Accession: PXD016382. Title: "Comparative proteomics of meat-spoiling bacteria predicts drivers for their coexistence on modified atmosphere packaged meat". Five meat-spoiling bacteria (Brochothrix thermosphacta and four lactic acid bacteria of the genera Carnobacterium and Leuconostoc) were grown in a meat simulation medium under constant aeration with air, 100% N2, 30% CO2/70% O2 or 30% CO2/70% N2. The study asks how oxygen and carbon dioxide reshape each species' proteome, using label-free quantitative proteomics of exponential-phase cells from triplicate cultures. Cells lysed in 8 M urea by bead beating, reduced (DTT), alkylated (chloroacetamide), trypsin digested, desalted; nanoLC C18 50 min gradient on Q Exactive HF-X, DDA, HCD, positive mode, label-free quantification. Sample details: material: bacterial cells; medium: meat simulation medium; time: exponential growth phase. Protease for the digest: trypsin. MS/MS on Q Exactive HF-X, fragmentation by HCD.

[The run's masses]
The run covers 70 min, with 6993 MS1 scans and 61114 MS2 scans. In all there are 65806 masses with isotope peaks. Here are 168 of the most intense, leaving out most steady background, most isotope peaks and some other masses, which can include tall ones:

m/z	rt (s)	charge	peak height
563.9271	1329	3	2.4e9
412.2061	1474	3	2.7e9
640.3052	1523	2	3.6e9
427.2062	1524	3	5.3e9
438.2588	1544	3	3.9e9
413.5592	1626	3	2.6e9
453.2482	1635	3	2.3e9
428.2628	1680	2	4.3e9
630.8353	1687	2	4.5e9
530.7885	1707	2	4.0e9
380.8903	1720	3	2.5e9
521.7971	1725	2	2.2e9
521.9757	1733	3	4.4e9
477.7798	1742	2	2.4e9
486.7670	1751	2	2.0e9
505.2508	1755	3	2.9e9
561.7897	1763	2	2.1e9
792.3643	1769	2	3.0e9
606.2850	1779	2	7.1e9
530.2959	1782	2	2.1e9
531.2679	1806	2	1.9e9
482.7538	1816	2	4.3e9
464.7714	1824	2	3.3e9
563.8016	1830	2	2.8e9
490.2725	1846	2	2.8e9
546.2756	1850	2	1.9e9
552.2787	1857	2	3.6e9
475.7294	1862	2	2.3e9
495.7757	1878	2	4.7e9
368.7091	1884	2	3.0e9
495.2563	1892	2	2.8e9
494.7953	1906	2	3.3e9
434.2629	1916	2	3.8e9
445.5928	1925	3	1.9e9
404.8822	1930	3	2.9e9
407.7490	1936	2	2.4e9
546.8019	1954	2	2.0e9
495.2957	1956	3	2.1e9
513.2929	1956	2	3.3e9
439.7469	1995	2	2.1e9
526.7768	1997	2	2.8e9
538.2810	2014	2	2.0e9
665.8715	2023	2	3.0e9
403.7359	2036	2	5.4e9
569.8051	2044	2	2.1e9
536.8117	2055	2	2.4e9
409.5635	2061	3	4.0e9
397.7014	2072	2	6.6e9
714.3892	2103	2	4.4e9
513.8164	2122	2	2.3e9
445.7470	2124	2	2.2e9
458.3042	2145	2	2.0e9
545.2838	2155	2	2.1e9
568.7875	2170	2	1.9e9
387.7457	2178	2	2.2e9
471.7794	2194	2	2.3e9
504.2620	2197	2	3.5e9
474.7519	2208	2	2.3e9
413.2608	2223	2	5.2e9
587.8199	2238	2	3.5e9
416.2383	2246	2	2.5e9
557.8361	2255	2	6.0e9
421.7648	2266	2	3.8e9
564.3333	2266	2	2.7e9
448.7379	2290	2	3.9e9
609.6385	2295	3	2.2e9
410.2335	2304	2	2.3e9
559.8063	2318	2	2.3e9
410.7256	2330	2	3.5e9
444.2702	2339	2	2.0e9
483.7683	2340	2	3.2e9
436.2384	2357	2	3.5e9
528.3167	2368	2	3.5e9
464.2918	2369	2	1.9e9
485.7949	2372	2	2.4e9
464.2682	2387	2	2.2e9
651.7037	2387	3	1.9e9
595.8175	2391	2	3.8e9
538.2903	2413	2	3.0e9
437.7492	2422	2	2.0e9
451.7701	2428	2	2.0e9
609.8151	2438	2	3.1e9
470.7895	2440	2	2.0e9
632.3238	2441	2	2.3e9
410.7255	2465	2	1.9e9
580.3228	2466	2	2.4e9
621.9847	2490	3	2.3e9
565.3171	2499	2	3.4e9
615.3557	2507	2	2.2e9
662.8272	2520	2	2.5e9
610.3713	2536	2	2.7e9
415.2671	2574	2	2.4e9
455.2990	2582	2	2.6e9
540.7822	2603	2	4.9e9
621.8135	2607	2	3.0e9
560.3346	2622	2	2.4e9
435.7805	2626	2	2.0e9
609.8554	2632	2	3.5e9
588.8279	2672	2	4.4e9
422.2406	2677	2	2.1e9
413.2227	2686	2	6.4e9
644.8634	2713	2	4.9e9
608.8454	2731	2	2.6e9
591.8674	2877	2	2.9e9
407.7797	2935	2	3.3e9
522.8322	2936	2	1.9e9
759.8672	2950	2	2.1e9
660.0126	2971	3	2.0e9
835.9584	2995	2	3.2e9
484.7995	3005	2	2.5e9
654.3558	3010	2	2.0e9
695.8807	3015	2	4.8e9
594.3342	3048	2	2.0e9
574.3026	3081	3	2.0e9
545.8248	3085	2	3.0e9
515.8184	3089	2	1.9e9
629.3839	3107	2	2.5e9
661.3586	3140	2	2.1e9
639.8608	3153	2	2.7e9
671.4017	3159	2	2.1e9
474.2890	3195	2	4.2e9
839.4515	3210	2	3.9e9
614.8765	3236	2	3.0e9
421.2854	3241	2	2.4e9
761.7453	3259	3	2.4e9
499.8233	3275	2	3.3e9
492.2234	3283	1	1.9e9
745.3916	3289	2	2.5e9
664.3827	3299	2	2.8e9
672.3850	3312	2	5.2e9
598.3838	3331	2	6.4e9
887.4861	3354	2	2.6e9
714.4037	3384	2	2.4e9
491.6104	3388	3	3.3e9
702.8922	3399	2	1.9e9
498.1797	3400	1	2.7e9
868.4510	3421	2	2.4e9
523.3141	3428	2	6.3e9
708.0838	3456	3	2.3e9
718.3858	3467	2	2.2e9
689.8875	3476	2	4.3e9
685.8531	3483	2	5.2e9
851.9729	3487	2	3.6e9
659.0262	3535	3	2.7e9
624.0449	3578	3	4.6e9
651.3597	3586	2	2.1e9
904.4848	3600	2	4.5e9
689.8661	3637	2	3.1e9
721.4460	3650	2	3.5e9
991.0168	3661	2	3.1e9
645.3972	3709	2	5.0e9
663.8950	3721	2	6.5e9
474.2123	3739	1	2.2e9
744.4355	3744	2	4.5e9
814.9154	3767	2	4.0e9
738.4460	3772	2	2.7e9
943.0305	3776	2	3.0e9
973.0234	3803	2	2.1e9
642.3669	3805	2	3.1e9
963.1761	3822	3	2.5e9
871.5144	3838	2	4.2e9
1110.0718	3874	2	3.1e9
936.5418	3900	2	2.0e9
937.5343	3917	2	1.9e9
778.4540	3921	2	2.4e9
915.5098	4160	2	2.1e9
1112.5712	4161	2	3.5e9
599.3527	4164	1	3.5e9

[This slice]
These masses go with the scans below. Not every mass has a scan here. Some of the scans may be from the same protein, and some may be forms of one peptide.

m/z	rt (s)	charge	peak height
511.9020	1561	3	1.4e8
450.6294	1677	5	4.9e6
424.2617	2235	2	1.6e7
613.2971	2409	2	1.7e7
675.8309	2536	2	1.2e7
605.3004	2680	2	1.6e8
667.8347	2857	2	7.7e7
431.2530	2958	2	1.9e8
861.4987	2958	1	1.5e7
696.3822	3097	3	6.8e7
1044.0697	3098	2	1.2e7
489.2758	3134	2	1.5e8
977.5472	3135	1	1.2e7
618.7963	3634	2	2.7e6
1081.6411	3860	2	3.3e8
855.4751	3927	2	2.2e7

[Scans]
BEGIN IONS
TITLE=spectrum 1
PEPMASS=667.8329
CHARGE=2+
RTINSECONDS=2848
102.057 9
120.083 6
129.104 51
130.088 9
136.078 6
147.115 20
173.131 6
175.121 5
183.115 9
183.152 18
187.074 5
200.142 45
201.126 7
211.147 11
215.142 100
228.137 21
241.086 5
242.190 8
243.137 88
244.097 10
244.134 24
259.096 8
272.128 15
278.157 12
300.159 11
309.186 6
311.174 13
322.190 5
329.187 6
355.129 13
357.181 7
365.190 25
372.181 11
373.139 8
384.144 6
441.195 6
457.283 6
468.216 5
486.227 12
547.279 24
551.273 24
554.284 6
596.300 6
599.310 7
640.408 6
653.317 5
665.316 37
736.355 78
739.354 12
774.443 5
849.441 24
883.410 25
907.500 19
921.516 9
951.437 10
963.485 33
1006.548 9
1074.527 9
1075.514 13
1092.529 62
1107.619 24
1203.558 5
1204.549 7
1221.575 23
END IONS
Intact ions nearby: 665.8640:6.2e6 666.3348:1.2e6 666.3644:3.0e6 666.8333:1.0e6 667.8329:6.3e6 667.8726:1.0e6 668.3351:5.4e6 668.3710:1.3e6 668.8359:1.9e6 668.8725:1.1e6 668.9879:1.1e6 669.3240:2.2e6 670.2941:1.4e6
Suggested sequence: IEENLANWSMK 99%
Protein: Transcription antitermination protein NusB (nusB, A0A2R8A1N0)
Fragment matches:
215.142  a2
243.137  b2
736.355  y6
1092.529  y9
129.104  y1-H2O
200.142  int NL-CO
665.316  y5
963.485  y8
365.190  y3
849.441  y7
551.273  y4
1221.575  y10
228.137  int NL
147.115  y1
355.129  int EEN-H2O
486.227  b4
278.157  y2
372.181  b3
244.097  int EN
102.057  imm(E)
130.088  y1-NH3
1074.527  y9-H2O
259.096  int EE
373.139  int EEN
599.310  b5
1204.549  y10-NH3
357.181  int ENL
653.317  b6-NH3
468.216  b4-H2O
1203.558  y10-H2O
241.086  int EE-H2O

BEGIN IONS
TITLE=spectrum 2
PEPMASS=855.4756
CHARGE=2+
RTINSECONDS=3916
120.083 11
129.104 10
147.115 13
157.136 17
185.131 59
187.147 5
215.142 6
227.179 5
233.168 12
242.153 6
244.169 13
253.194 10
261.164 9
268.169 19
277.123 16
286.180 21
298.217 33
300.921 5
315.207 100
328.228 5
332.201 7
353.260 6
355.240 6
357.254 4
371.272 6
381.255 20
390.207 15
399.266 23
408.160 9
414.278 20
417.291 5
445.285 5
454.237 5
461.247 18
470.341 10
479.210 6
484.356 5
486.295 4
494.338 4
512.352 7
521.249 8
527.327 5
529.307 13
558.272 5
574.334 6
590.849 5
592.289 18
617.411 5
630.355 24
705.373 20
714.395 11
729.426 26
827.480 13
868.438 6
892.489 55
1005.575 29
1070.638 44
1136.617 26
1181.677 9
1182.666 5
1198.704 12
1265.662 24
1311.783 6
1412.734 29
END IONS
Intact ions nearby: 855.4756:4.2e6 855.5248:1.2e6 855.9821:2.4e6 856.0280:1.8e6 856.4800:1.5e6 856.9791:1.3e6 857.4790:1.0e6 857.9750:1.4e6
Suggested sequence: IAIFEMLYVTDVPAK 99%
Protein: Transcription antitermination protein NusB (nusB, A0A2R8A1N0)
Fragment matches:
315.207  y3
185.131  b2
892.489  y8
298.217  b3
1005.575  y9
1412.734  y12
1136.617  y10
729.426  y7
1265.662  y11
630.355  y6
414.278  y4
705.373  b6
268.169  int VPA
461.247  int AIFE
157.136  a2
277.123  int FE
390.207  int IFE
529.307  y5
147.115  y1
233.168  int IF-CO
120.083  imm(F)
129.104  y1-H2O
261.164  int IF
521.249  int IFEM
332.201  int AIF
574.334  b5
417.291  a4
445.285  b4
Likely also present: LATLIQPADAVFLLPK (2+), giving y2 244.169, b3 286.180, y3 357.254, b4 399.266, y4 470.341, b5 512.352, y5 617.411, y10 1070.638, y11 1198.704, y12 1311.783

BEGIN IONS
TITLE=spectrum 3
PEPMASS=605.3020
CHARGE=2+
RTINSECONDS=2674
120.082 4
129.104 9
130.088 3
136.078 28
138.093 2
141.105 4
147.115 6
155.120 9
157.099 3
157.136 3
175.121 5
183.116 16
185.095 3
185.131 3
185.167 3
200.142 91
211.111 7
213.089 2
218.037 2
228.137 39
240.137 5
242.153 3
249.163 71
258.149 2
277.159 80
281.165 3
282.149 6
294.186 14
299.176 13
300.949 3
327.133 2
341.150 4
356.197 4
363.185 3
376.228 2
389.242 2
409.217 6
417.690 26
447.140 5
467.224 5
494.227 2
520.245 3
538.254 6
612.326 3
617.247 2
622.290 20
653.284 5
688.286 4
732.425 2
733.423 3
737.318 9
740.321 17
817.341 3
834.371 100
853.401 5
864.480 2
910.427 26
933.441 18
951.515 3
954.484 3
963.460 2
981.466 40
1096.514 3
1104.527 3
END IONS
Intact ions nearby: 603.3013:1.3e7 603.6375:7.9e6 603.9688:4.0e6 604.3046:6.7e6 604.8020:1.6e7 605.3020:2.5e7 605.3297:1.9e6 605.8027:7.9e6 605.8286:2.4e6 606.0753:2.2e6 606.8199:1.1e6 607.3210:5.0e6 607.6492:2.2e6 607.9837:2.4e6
Suggested sequence: LYVPDQMGMR 98%
Protein: Cell division protein FtsA (ftsA, A0A5F0MCU1)
Fragment matches:
834.371  y7
277.159  b2
249.163  a2
136.078  imm(Y)
417.690  y7^2+
622.290  y5
933.441  y8
737.318  y6
175.121  y1
467.224  y8^2+
341.150  int PDQ
1096.514  y9
817.341  y7-NH3
363.185  y3
185.095  int PD-CO
376.228  b3
494.227  y4
213.089  int PD
Likely also present: NLAGLSDEDFK (2+), giving y1 147.115, b2 228.137, y2 294.186, b3 299.176, b4 356.197, y3 409.217, y4 538.254, y5 653.284, y6 740.321, y7 853.401, y8 910.427, y9 981.466

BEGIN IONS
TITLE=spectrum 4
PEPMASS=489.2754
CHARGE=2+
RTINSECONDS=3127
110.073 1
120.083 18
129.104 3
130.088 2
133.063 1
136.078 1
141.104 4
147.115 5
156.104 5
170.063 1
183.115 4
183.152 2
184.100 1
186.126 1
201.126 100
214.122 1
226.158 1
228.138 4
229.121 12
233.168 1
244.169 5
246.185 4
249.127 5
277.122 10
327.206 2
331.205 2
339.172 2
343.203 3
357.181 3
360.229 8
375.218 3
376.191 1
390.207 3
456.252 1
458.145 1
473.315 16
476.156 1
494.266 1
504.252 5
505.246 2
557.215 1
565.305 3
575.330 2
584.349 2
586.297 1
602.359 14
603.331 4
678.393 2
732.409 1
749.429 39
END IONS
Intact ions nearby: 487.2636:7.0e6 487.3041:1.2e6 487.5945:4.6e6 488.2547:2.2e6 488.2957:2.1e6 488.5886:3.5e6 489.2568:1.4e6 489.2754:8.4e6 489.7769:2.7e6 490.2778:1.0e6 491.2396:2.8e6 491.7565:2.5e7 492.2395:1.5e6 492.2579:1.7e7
Suggested sequence: DIFEINVK 99%
Protein: Cell division protein FtsA (ftsA, A0A5F0MCU1)
Fragment matches:
201.126  a2
749.429  y6
120.083  imm(F)
473.315  y4
602.359  y5
229.121  b2
277.122  int FE
360.229  y3
504.252  int FEIN
249.127  int FE-CO
147.115  y1
246.185  y2
228.138  int IN
129.104  y1-H2O
375.218  y6^2+
343.203  y3-NH3
357.181  int EIN
390.207  int IFE
130.088  y1-NH3
584.349  y5-H2O
327.206  int INV
339.172  int EIN-H2O
376.191  b3
214.122  int NV
186.126  int NV-CO
456.252  int EINV
732.409  y6-NH3

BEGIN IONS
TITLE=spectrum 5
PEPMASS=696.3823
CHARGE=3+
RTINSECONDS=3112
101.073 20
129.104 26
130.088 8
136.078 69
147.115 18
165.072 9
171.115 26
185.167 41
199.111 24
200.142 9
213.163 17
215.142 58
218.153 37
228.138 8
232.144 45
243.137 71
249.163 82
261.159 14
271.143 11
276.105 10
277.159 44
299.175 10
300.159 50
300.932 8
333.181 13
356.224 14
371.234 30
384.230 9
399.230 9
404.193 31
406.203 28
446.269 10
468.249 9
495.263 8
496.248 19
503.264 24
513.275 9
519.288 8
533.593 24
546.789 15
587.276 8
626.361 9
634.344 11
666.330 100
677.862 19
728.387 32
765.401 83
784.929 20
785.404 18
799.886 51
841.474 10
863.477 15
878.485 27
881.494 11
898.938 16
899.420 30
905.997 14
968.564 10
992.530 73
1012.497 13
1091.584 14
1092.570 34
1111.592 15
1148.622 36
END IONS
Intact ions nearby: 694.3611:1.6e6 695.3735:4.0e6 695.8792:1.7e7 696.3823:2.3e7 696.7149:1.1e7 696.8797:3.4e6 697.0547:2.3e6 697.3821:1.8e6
Suggested sequence: YLELLTSGVTEHQAVIDAK 99%
Protein: Transcription antitermination protein NusB (nusB, A0A2R8A1N0)
Fragment matches:
249.163  a2
992.530  y9-H2O
136.078  imm(Y)
277.159  b2
218.153  y2
728.387  y14^2+
406.203  b3
129.104  y1-H2O
784.929  y15^2+
101.073  imm(Q)
677.862  y13^2+
147.115  y1
1111.592  y10
863.477  y8-H2O
905.997  y17^2+
356.224  int LEL
333.181  y3
634.344  y12^2+
881.494  y8
841.474  y16^2+
446.269  y4
299.175  int QAV
200.142  y2-H2O
519.288  b4
130.088  y1-NH3
Likely also present: LEGVNLVYVGDGR (2+), giving y2 232.144, b2 243.137, b3 300.159, b4 399.230, y4 404.193, y5 503.264, b5 513.275, b6 626.361, y6 666.330, y7 765.401, y8 878.485, y11 1148.622

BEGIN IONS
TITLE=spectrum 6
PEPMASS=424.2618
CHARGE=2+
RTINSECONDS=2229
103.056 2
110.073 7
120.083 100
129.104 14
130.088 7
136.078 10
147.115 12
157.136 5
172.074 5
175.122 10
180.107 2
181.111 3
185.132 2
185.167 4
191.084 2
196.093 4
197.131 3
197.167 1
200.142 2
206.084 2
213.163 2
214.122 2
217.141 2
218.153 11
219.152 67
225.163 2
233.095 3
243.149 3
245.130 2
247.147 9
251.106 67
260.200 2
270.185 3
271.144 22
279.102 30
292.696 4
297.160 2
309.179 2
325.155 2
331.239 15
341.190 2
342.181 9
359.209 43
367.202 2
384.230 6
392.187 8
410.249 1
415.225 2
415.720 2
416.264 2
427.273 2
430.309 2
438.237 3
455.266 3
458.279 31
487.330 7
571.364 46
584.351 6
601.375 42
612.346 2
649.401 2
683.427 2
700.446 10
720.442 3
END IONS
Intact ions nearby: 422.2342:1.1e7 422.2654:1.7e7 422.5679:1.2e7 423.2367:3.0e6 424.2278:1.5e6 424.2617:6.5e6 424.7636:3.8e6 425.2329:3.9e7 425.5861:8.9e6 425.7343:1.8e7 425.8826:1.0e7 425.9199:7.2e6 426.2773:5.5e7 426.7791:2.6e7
Suggested sequence: FVNGVLAK 99%
Protein: Transcription antitermination protein NusB (nusB, A0A2R8A1N0)
Fragment matches:
120.083  imm(F)
219.152  a2
601.375  y6
271.144  int VNG
331.239  y3
129.104  y1-H2O
147.115  y1
218.153  y2
700.446  y7
247.147  b2
487.330  y5
130.088  y1-NH3
384.230  int NGVL
584.351  y6-NH3
172.074  int NG
157.136  int LA-CO
185.167  int VL-CO
270.185  int GVL
213.163  int VL
200.142  y2-H2O
430.309  y4
185.132  int LA
214.122  int VN

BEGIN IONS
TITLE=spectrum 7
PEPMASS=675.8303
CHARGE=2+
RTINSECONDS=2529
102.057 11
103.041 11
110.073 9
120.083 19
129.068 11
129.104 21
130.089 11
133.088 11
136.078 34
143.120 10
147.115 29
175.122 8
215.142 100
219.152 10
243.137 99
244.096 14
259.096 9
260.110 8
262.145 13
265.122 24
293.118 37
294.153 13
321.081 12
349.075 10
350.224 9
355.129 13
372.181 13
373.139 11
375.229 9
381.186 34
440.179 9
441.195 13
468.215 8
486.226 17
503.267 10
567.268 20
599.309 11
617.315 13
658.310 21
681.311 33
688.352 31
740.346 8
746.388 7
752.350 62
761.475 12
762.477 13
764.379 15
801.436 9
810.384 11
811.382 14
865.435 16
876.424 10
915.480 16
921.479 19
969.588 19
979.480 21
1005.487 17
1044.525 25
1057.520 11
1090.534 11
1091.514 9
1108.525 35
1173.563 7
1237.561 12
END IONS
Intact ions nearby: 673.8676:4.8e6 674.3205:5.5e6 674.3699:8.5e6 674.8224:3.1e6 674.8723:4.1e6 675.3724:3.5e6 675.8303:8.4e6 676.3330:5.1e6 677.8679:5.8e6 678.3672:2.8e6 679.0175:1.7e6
Against scan 1, this peptide measures about 15.99 Da heavier. Recurring here: that scan's b2, b3, b4, b5 and y1. Moved by the same mass: scan 1's y2 to 294.153, y3 to 381.186, y4 to 567.268, y5 to 681.311, y6 to 752.350.
Suggested sequence: IEENLANWSM(+15.99)K 99%
Protein: Transcription antitermination protein NusB (nusB, A0A2R8A1N0)
Fragment matches:
215.142  a2
243.137  b2
752.350  y6
1108.525  y9
381.186  y3
681.311  y5
688.352  y6-CH4SO
147.115  y1
1044.525  y9-CH4SO
129.104  y1-H2O
979.480  y8
567.268  y4
486.226  b4
865.435  y7
915.480  y8-CH4SO
244.096  int EN
372.181  b3
617.315  y5-CH4SO
355.129  int EEN-H2O
294.153  y2
1237.561  y10
102.057  imm(E)
599.309  b5
130.089  y1-NH3
373.139  int EEN
503.267  y4-CH4SO
801.436  y7-CH4SO
259.096  int EE
468.215  b4-H2O
1173.563  y10-CH4SO

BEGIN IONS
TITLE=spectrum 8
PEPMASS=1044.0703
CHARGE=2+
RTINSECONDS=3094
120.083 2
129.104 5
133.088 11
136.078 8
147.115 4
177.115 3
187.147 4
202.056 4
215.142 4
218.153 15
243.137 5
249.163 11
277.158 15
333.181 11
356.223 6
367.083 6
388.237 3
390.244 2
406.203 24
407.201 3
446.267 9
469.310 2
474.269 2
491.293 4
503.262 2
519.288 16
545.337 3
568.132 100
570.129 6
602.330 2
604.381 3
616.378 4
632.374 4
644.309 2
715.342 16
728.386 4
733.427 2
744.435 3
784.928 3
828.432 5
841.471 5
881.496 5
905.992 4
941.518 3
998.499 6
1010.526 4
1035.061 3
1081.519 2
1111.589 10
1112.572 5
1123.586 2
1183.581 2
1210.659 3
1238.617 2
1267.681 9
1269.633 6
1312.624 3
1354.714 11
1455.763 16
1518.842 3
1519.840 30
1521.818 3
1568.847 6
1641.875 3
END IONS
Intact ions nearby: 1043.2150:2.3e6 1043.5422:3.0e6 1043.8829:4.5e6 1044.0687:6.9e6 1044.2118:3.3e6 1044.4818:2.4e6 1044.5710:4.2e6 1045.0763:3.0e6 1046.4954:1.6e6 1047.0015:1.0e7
The same neutral mass as scan 5, at another charge and at about the same time. Recurring here: that scan's y3, y4, y8, y10, y14^2+, y15^2+, y16^2+ and y17^2+.
Suggested sequence: YLELLTSGVTEHQAVIDAK 99%
Protein: Transcription antitermination protein NusB (nusB, A0A2R8A1N0)
Fragment matches:
406.203  b3
1455.763  y14
519.288  b4
218.153  y2
277.158  b2
1354.714  y13
333.181  y3
249.163  a2
1111.589  y10
1267.681  y12
446.267  y4
136.078  imm(Y)
356.223  int LEL
1568.847  y15
129.104  y1-H2O
243.137  int LE
881.496  y8
841.471  y16^2+
632.374  b5
728.386  y14^2+
187.147  int LT-CO
616.378  y6
491.293  a4
215.142  int LT
905.992  y17^2+
147.115  y1
744.435  y7
604.381  a5
545.337  y5
784.928  y15^2+
1035.061  parent-H2O^2+
1641.875  b15
1210.659  y11
733.427  b6
469.310  int LELL

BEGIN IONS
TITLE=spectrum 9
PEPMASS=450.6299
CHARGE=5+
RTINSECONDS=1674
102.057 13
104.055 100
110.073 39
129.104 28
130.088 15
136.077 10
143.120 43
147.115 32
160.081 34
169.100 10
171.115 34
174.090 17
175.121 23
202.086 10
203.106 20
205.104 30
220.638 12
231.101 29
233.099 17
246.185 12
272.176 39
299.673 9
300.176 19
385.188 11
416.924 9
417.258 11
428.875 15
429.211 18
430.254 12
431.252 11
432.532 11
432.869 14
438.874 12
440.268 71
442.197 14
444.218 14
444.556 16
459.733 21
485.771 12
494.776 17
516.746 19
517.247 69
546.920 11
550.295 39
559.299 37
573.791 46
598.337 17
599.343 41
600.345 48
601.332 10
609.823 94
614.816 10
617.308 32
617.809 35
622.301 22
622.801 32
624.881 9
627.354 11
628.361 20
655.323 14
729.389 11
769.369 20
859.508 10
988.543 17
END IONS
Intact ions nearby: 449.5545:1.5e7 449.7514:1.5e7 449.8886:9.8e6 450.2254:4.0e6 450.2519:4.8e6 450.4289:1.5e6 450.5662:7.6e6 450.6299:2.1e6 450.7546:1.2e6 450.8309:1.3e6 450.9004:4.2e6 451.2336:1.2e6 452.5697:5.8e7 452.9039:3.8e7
Suggested sequence: not identified

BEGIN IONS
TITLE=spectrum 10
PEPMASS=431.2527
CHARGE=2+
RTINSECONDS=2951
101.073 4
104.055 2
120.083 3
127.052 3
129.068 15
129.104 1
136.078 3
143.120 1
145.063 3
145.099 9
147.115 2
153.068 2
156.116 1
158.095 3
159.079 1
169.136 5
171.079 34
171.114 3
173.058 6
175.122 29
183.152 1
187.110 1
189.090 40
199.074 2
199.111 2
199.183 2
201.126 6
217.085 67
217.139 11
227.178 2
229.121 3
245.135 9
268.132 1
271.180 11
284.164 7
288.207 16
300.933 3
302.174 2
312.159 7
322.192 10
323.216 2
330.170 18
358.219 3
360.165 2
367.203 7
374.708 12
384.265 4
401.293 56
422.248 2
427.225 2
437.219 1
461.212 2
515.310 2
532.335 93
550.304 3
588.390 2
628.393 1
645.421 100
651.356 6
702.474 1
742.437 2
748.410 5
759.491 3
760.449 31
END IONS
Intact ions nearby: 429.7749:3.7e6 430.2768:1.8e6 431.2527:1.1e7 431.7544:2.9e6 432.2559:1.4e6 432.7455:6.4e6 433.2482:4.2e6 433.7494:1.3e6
Suggested sequence: TDLMILR 99%
Protein: Transcription antitermination protein NusB (nusB, A0A2R8A1N0)
Fragment matches:
645.421  y5
532.335  y4
217.085  b2
401.293  y3
189.090  a2
760.449  y6
175.122  y1
330.170  b3
288.207  y2
271.180  y2-NH3
217.139  int LM-CO
245.135  int LM
312.159  b3-H2O
201.126  int DL-CO
384.265  y3-NH3
358.219  int LMI
158.095  y1-NH3
229.121  int DL
104.055  imm(M)
199.183  int IL-CO
302.174  a3
227.178  int IL
422.248  parent-H2O^2+
199.074  b2-H2O
360.165  int DLM
515.310  y4-NH3
323.216  y5^2+
742.437  y6-H2O
461.212  b4
628.393  y5-NH3
Likely also present: IPTLDFR (2+), giving y2 322.192, y3 437.219, y4 550.304, y5 651.356, y6 748.410

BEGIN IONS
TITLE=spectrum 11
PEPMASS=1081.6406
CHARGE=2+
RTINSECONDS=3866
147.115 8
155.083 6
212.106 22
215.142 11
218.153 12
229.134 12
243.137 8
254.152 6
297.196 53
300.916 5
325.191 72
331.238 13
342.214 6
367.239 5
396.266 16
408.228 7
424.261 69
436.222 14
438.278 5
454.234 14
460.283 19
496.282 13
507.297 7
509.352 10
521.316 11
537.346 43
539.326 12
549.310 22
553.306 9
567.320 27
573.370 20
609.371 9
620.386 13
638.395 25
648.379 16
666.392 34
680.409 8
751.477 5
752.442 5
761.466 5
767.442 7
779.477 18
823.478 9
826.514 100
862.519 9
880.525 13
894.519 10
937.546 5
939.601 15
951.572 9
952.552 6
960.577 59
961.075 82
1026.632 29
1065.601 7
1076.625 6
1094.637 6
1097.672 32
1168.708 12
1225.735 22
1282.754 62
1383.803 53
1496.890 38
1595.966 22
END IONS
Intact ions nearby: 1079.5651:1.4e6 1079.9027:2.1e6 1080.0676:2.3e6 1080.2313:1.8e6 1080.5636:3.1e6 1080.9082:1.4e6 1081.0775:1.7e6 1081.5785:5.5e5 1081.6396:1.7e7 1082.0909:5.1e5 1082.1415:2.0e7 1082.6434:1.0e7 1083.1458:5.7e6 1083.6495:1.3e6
Suggested sequence: ELPGGIVLTGGAASLPGVIELAK 99%
Protein: Cell division protein FtsA (ftsA, A0A5F0MCU1)
Fragment matches:
826.514  y8
961.075  y21^2+ iso1
325.191  int LPGG
424.261  int PGGIV
1282.754  y14
960.577  y21^2+
1383.803  y15
537.346  int PGGIVL
1496.890  y16
666.392  b7
1097.672  y11
1026.632  y10
567.320  b6
638.395  a7
1225.735  y13
1595.966  y17
549.310  b6-H2O
212.106  int PGG
573.370  y5
460.283  y4
779.477  b8
648.379  b7-H2O
939.601  y9
436.222  b5-H2O
454.234  b5
496.282  int PGVIE
331.238  y3
880.525  b9
1168.708  y12
539.326  a6
218.153  y2
215.142  a2
609.371  int PGVIEL
862.519  b9-H2O
951.572  y21-H2O^2+
243.137  b2
147.115  y1
1065.601  b12
155.083  int PG
254.152  int PGV
367.239  int LPGV
751.477  a8
761.466  b8-H2O
937.546  b10

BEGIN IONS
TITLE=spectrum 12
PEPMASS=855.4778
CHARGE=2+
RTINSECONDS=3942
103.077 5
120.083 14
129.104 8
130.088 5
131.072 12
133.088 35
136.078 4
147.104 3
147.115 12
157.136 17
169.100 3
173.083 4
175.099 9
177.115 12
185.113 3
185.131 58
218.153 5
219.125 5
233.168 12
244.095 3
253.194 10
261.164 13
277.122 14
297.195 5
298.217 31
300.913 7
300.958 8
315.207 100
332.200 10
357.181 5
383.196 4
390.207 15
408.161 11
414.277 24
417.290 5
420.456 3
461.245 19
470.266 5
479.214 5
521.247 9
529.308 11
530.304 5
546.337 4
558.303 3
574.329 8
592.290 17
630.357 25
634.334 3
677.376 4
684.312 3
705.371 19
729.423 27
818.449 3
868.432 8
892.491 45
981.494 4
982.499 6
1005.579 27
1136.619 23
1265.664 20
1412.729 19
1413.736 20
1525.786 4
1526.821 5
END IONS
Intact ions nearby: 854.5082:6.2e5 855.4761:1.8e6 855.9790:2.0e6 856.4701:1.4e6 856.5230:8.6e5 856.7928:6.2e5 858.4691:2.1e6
The same precursor as scan 2 and at about the same time. Recurring here: scan 2's y5, y6, y7, y8, y9, y10, y11 and y12.
Suggested sequence: IAIFEMLYVTDVPAK 99%
Protein: Transcription antitermination protein NusB (nusB, A0A2R8A1N0)
Fragment matches:
315.207  y3
185.131  b2
892.491  y8
298.217  b3
729.423  y7
1005.579  y9
630.357  y6
414.277  y4
1136.619  y10
1265.664  y11
1413.736  y12 iso1
705.371  b6
1412.729  y12
461.245  int AIFE
157.136  a2
390.207  int IFE
120.083  imm(F)
277.122  int FE
261.164  int IF
147.115  y1
233.168  int IF-CO
408.161  int FEM
529.308  y5
332.200  int AIF
521.247  int IFEM
129.104  y1-H2O
574.329  b5
130.088  y1-NH3
218.153  y2
297.195  y3-H2O
383.196  int DVPA
677.376  a6
546.337  a5
136.078  imm(Y)
818.449  b7
169.100  int PA

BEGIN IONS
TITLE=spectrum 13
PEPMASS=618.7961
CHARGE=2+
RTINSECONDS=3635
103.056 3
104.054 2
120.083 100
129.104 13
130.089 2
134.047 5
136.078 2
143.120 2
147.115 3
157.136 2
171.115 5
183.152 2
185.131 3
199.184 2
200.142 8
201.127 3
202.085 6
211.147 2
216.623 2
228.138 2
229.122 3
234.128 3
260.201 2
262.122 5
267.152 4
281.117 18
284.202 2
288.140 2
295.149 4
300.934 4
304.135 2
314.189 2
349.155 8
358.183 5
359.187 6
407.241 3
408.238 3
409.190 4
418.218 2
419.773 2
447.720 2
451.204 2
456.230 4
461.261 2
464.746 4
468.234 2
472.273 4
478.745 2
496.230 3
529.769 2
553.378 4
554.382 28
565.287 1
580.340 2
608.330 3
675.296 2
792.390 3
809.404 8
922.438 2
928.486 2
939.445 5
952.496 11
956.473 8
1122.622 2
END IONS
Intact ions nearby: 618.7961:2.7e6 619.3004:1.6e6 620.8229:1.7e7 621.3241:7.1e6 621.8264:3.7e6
Suggested sequence: AKNFFSNFFD 85%
Protein: Cell division protein FtsA (ftsA, A0A5F0MCU1)
Fragment matches:
120.083  imm(F)
281.117  y2
956.473  b8
200.142  b2
349.155  int FSN
809.404  b7
202.085  int SN
262.122  int NF
134.047  y1
939.445  b8-NH3
409.190  int NFF
267.152  int FF-CO
295.149  int FF
608.330  b5
234.128  int NF-CO
461.261  b4
478.745  b8^2+
314.189  b3
928.486  a8

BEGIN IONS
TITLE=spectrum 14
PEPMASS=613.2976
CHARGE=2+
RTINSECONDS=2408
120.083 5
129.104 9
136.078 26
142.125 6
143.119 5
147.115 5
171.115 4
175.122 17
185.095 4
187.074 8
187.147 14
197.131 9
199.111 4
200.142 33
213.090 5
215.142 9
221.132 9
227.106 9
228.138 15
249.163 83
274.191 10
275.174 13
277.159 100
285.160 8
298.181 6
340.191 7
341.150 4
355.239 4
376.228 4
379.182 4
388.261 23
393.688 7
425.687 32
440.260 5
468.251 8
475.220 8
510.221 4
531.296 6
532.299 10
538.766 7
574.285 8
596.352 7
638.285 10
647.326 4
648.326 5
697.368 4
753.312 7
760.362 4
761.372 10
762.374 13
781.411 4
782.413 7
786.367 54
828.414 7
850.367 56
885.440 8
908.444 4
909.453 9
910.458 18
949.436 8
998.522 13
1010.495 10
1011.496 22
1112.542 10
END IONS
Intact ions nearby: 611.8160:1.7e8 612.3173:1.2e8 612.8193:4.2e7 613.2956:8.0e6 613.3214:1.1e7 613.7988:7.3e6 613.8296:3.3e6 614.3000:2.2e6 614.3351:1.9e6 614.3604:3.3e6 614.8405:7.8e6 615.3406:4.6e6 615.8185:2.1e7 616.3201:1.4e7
Compared with scan 3, the neutral mass is about 15.99 Da heavier. Shared peaks include that scan's b2, b3 and y1. Shifted by that mass: scan 3's y3 to 379.182, y4 to 510.221, y5 to 638.285, y6 to 753.312, y7 to 850.367.
Suggested sequence: LYVPDQMGM(+15.99)R 85% or LYVPDQM(+15.99)GMR 10%
These differ only in where the modification sits.
Protein: Cell division protein FtsA (ftsA, A0A5F0MCU1)
Fragment matches, assuming the first:
277.159  b2
249.163  a2
850.367  y7
786.367  y7-CH4SO
425.687  y7^2+
136.078  imm(Y)
175.122  y1
638.285  y5
197.131  int VP
949.436  y8
475.220  y8^2+
885.440  y8-CH4SO
574.285  y5-CH4SO
393.688  y7-CH4SO^2+
753.312  y6
213.090  int PD
510.221  y4
376.228  b3
185.095  int PD-CO
341.150  int PDQ
379.182  y3
Likely also present: NIGIMAHVDAGK (2+), giving y1 147.115, b2 228.138, y3 275.174, b3 285.160, y7 697.368, y8 828.414, y10 998.522

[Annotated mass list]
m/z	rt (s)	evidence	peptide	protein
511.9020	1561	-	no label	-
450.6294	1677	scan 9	no label	-
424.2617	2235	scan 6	FVNGVLAK	nusB
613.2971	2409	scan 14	LYVPDQMGM(+15.99)R (site uncertain)	ftsA
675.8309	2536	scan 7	IEENLANWSM(+15.99)K	nusB
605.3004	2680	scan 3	LYVPDQMGMR	ftsA
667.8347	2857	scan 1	IEENLANWSMK	nusB
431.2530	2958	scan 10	TDLMILR	nusB
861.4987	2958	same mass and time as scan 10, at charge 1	TDLMILR	nusB
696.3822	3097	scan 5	YLELLTSGVTEHQAVIDAK	nusB
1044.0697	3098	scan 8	YLELLTSGVTEHQAVIDAK	nusB
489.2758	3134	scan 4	DIFEINVK	ftsA
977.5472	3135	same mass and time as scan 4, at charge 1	DIFEINVK	ftsA
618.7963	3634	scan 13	AKNFFSNFFD	ftsA
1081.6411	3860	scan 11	ELPGGIVLTGGAASLPGVIELAK	ftsA
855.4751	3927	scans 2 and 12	IAIFEMLYVTDVPAK	nusB

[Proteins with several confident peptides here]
- Scans 1, 2, 5, 6, 7, 8, 10 and 12: 5 peptides of Transcription antitermination protein NusB (nusB, A0A2R8A1N0). These scans cover residues 53-82, 87-108 and 129-136 of its 143 residues.
- Scans 3, 4, 11, 13 and 14: 4 peptides of Cell division protein FtsA (ftsA, A0A5F0MCU1). These scans cover residues 317-357 and 427-436 of its 436 residues.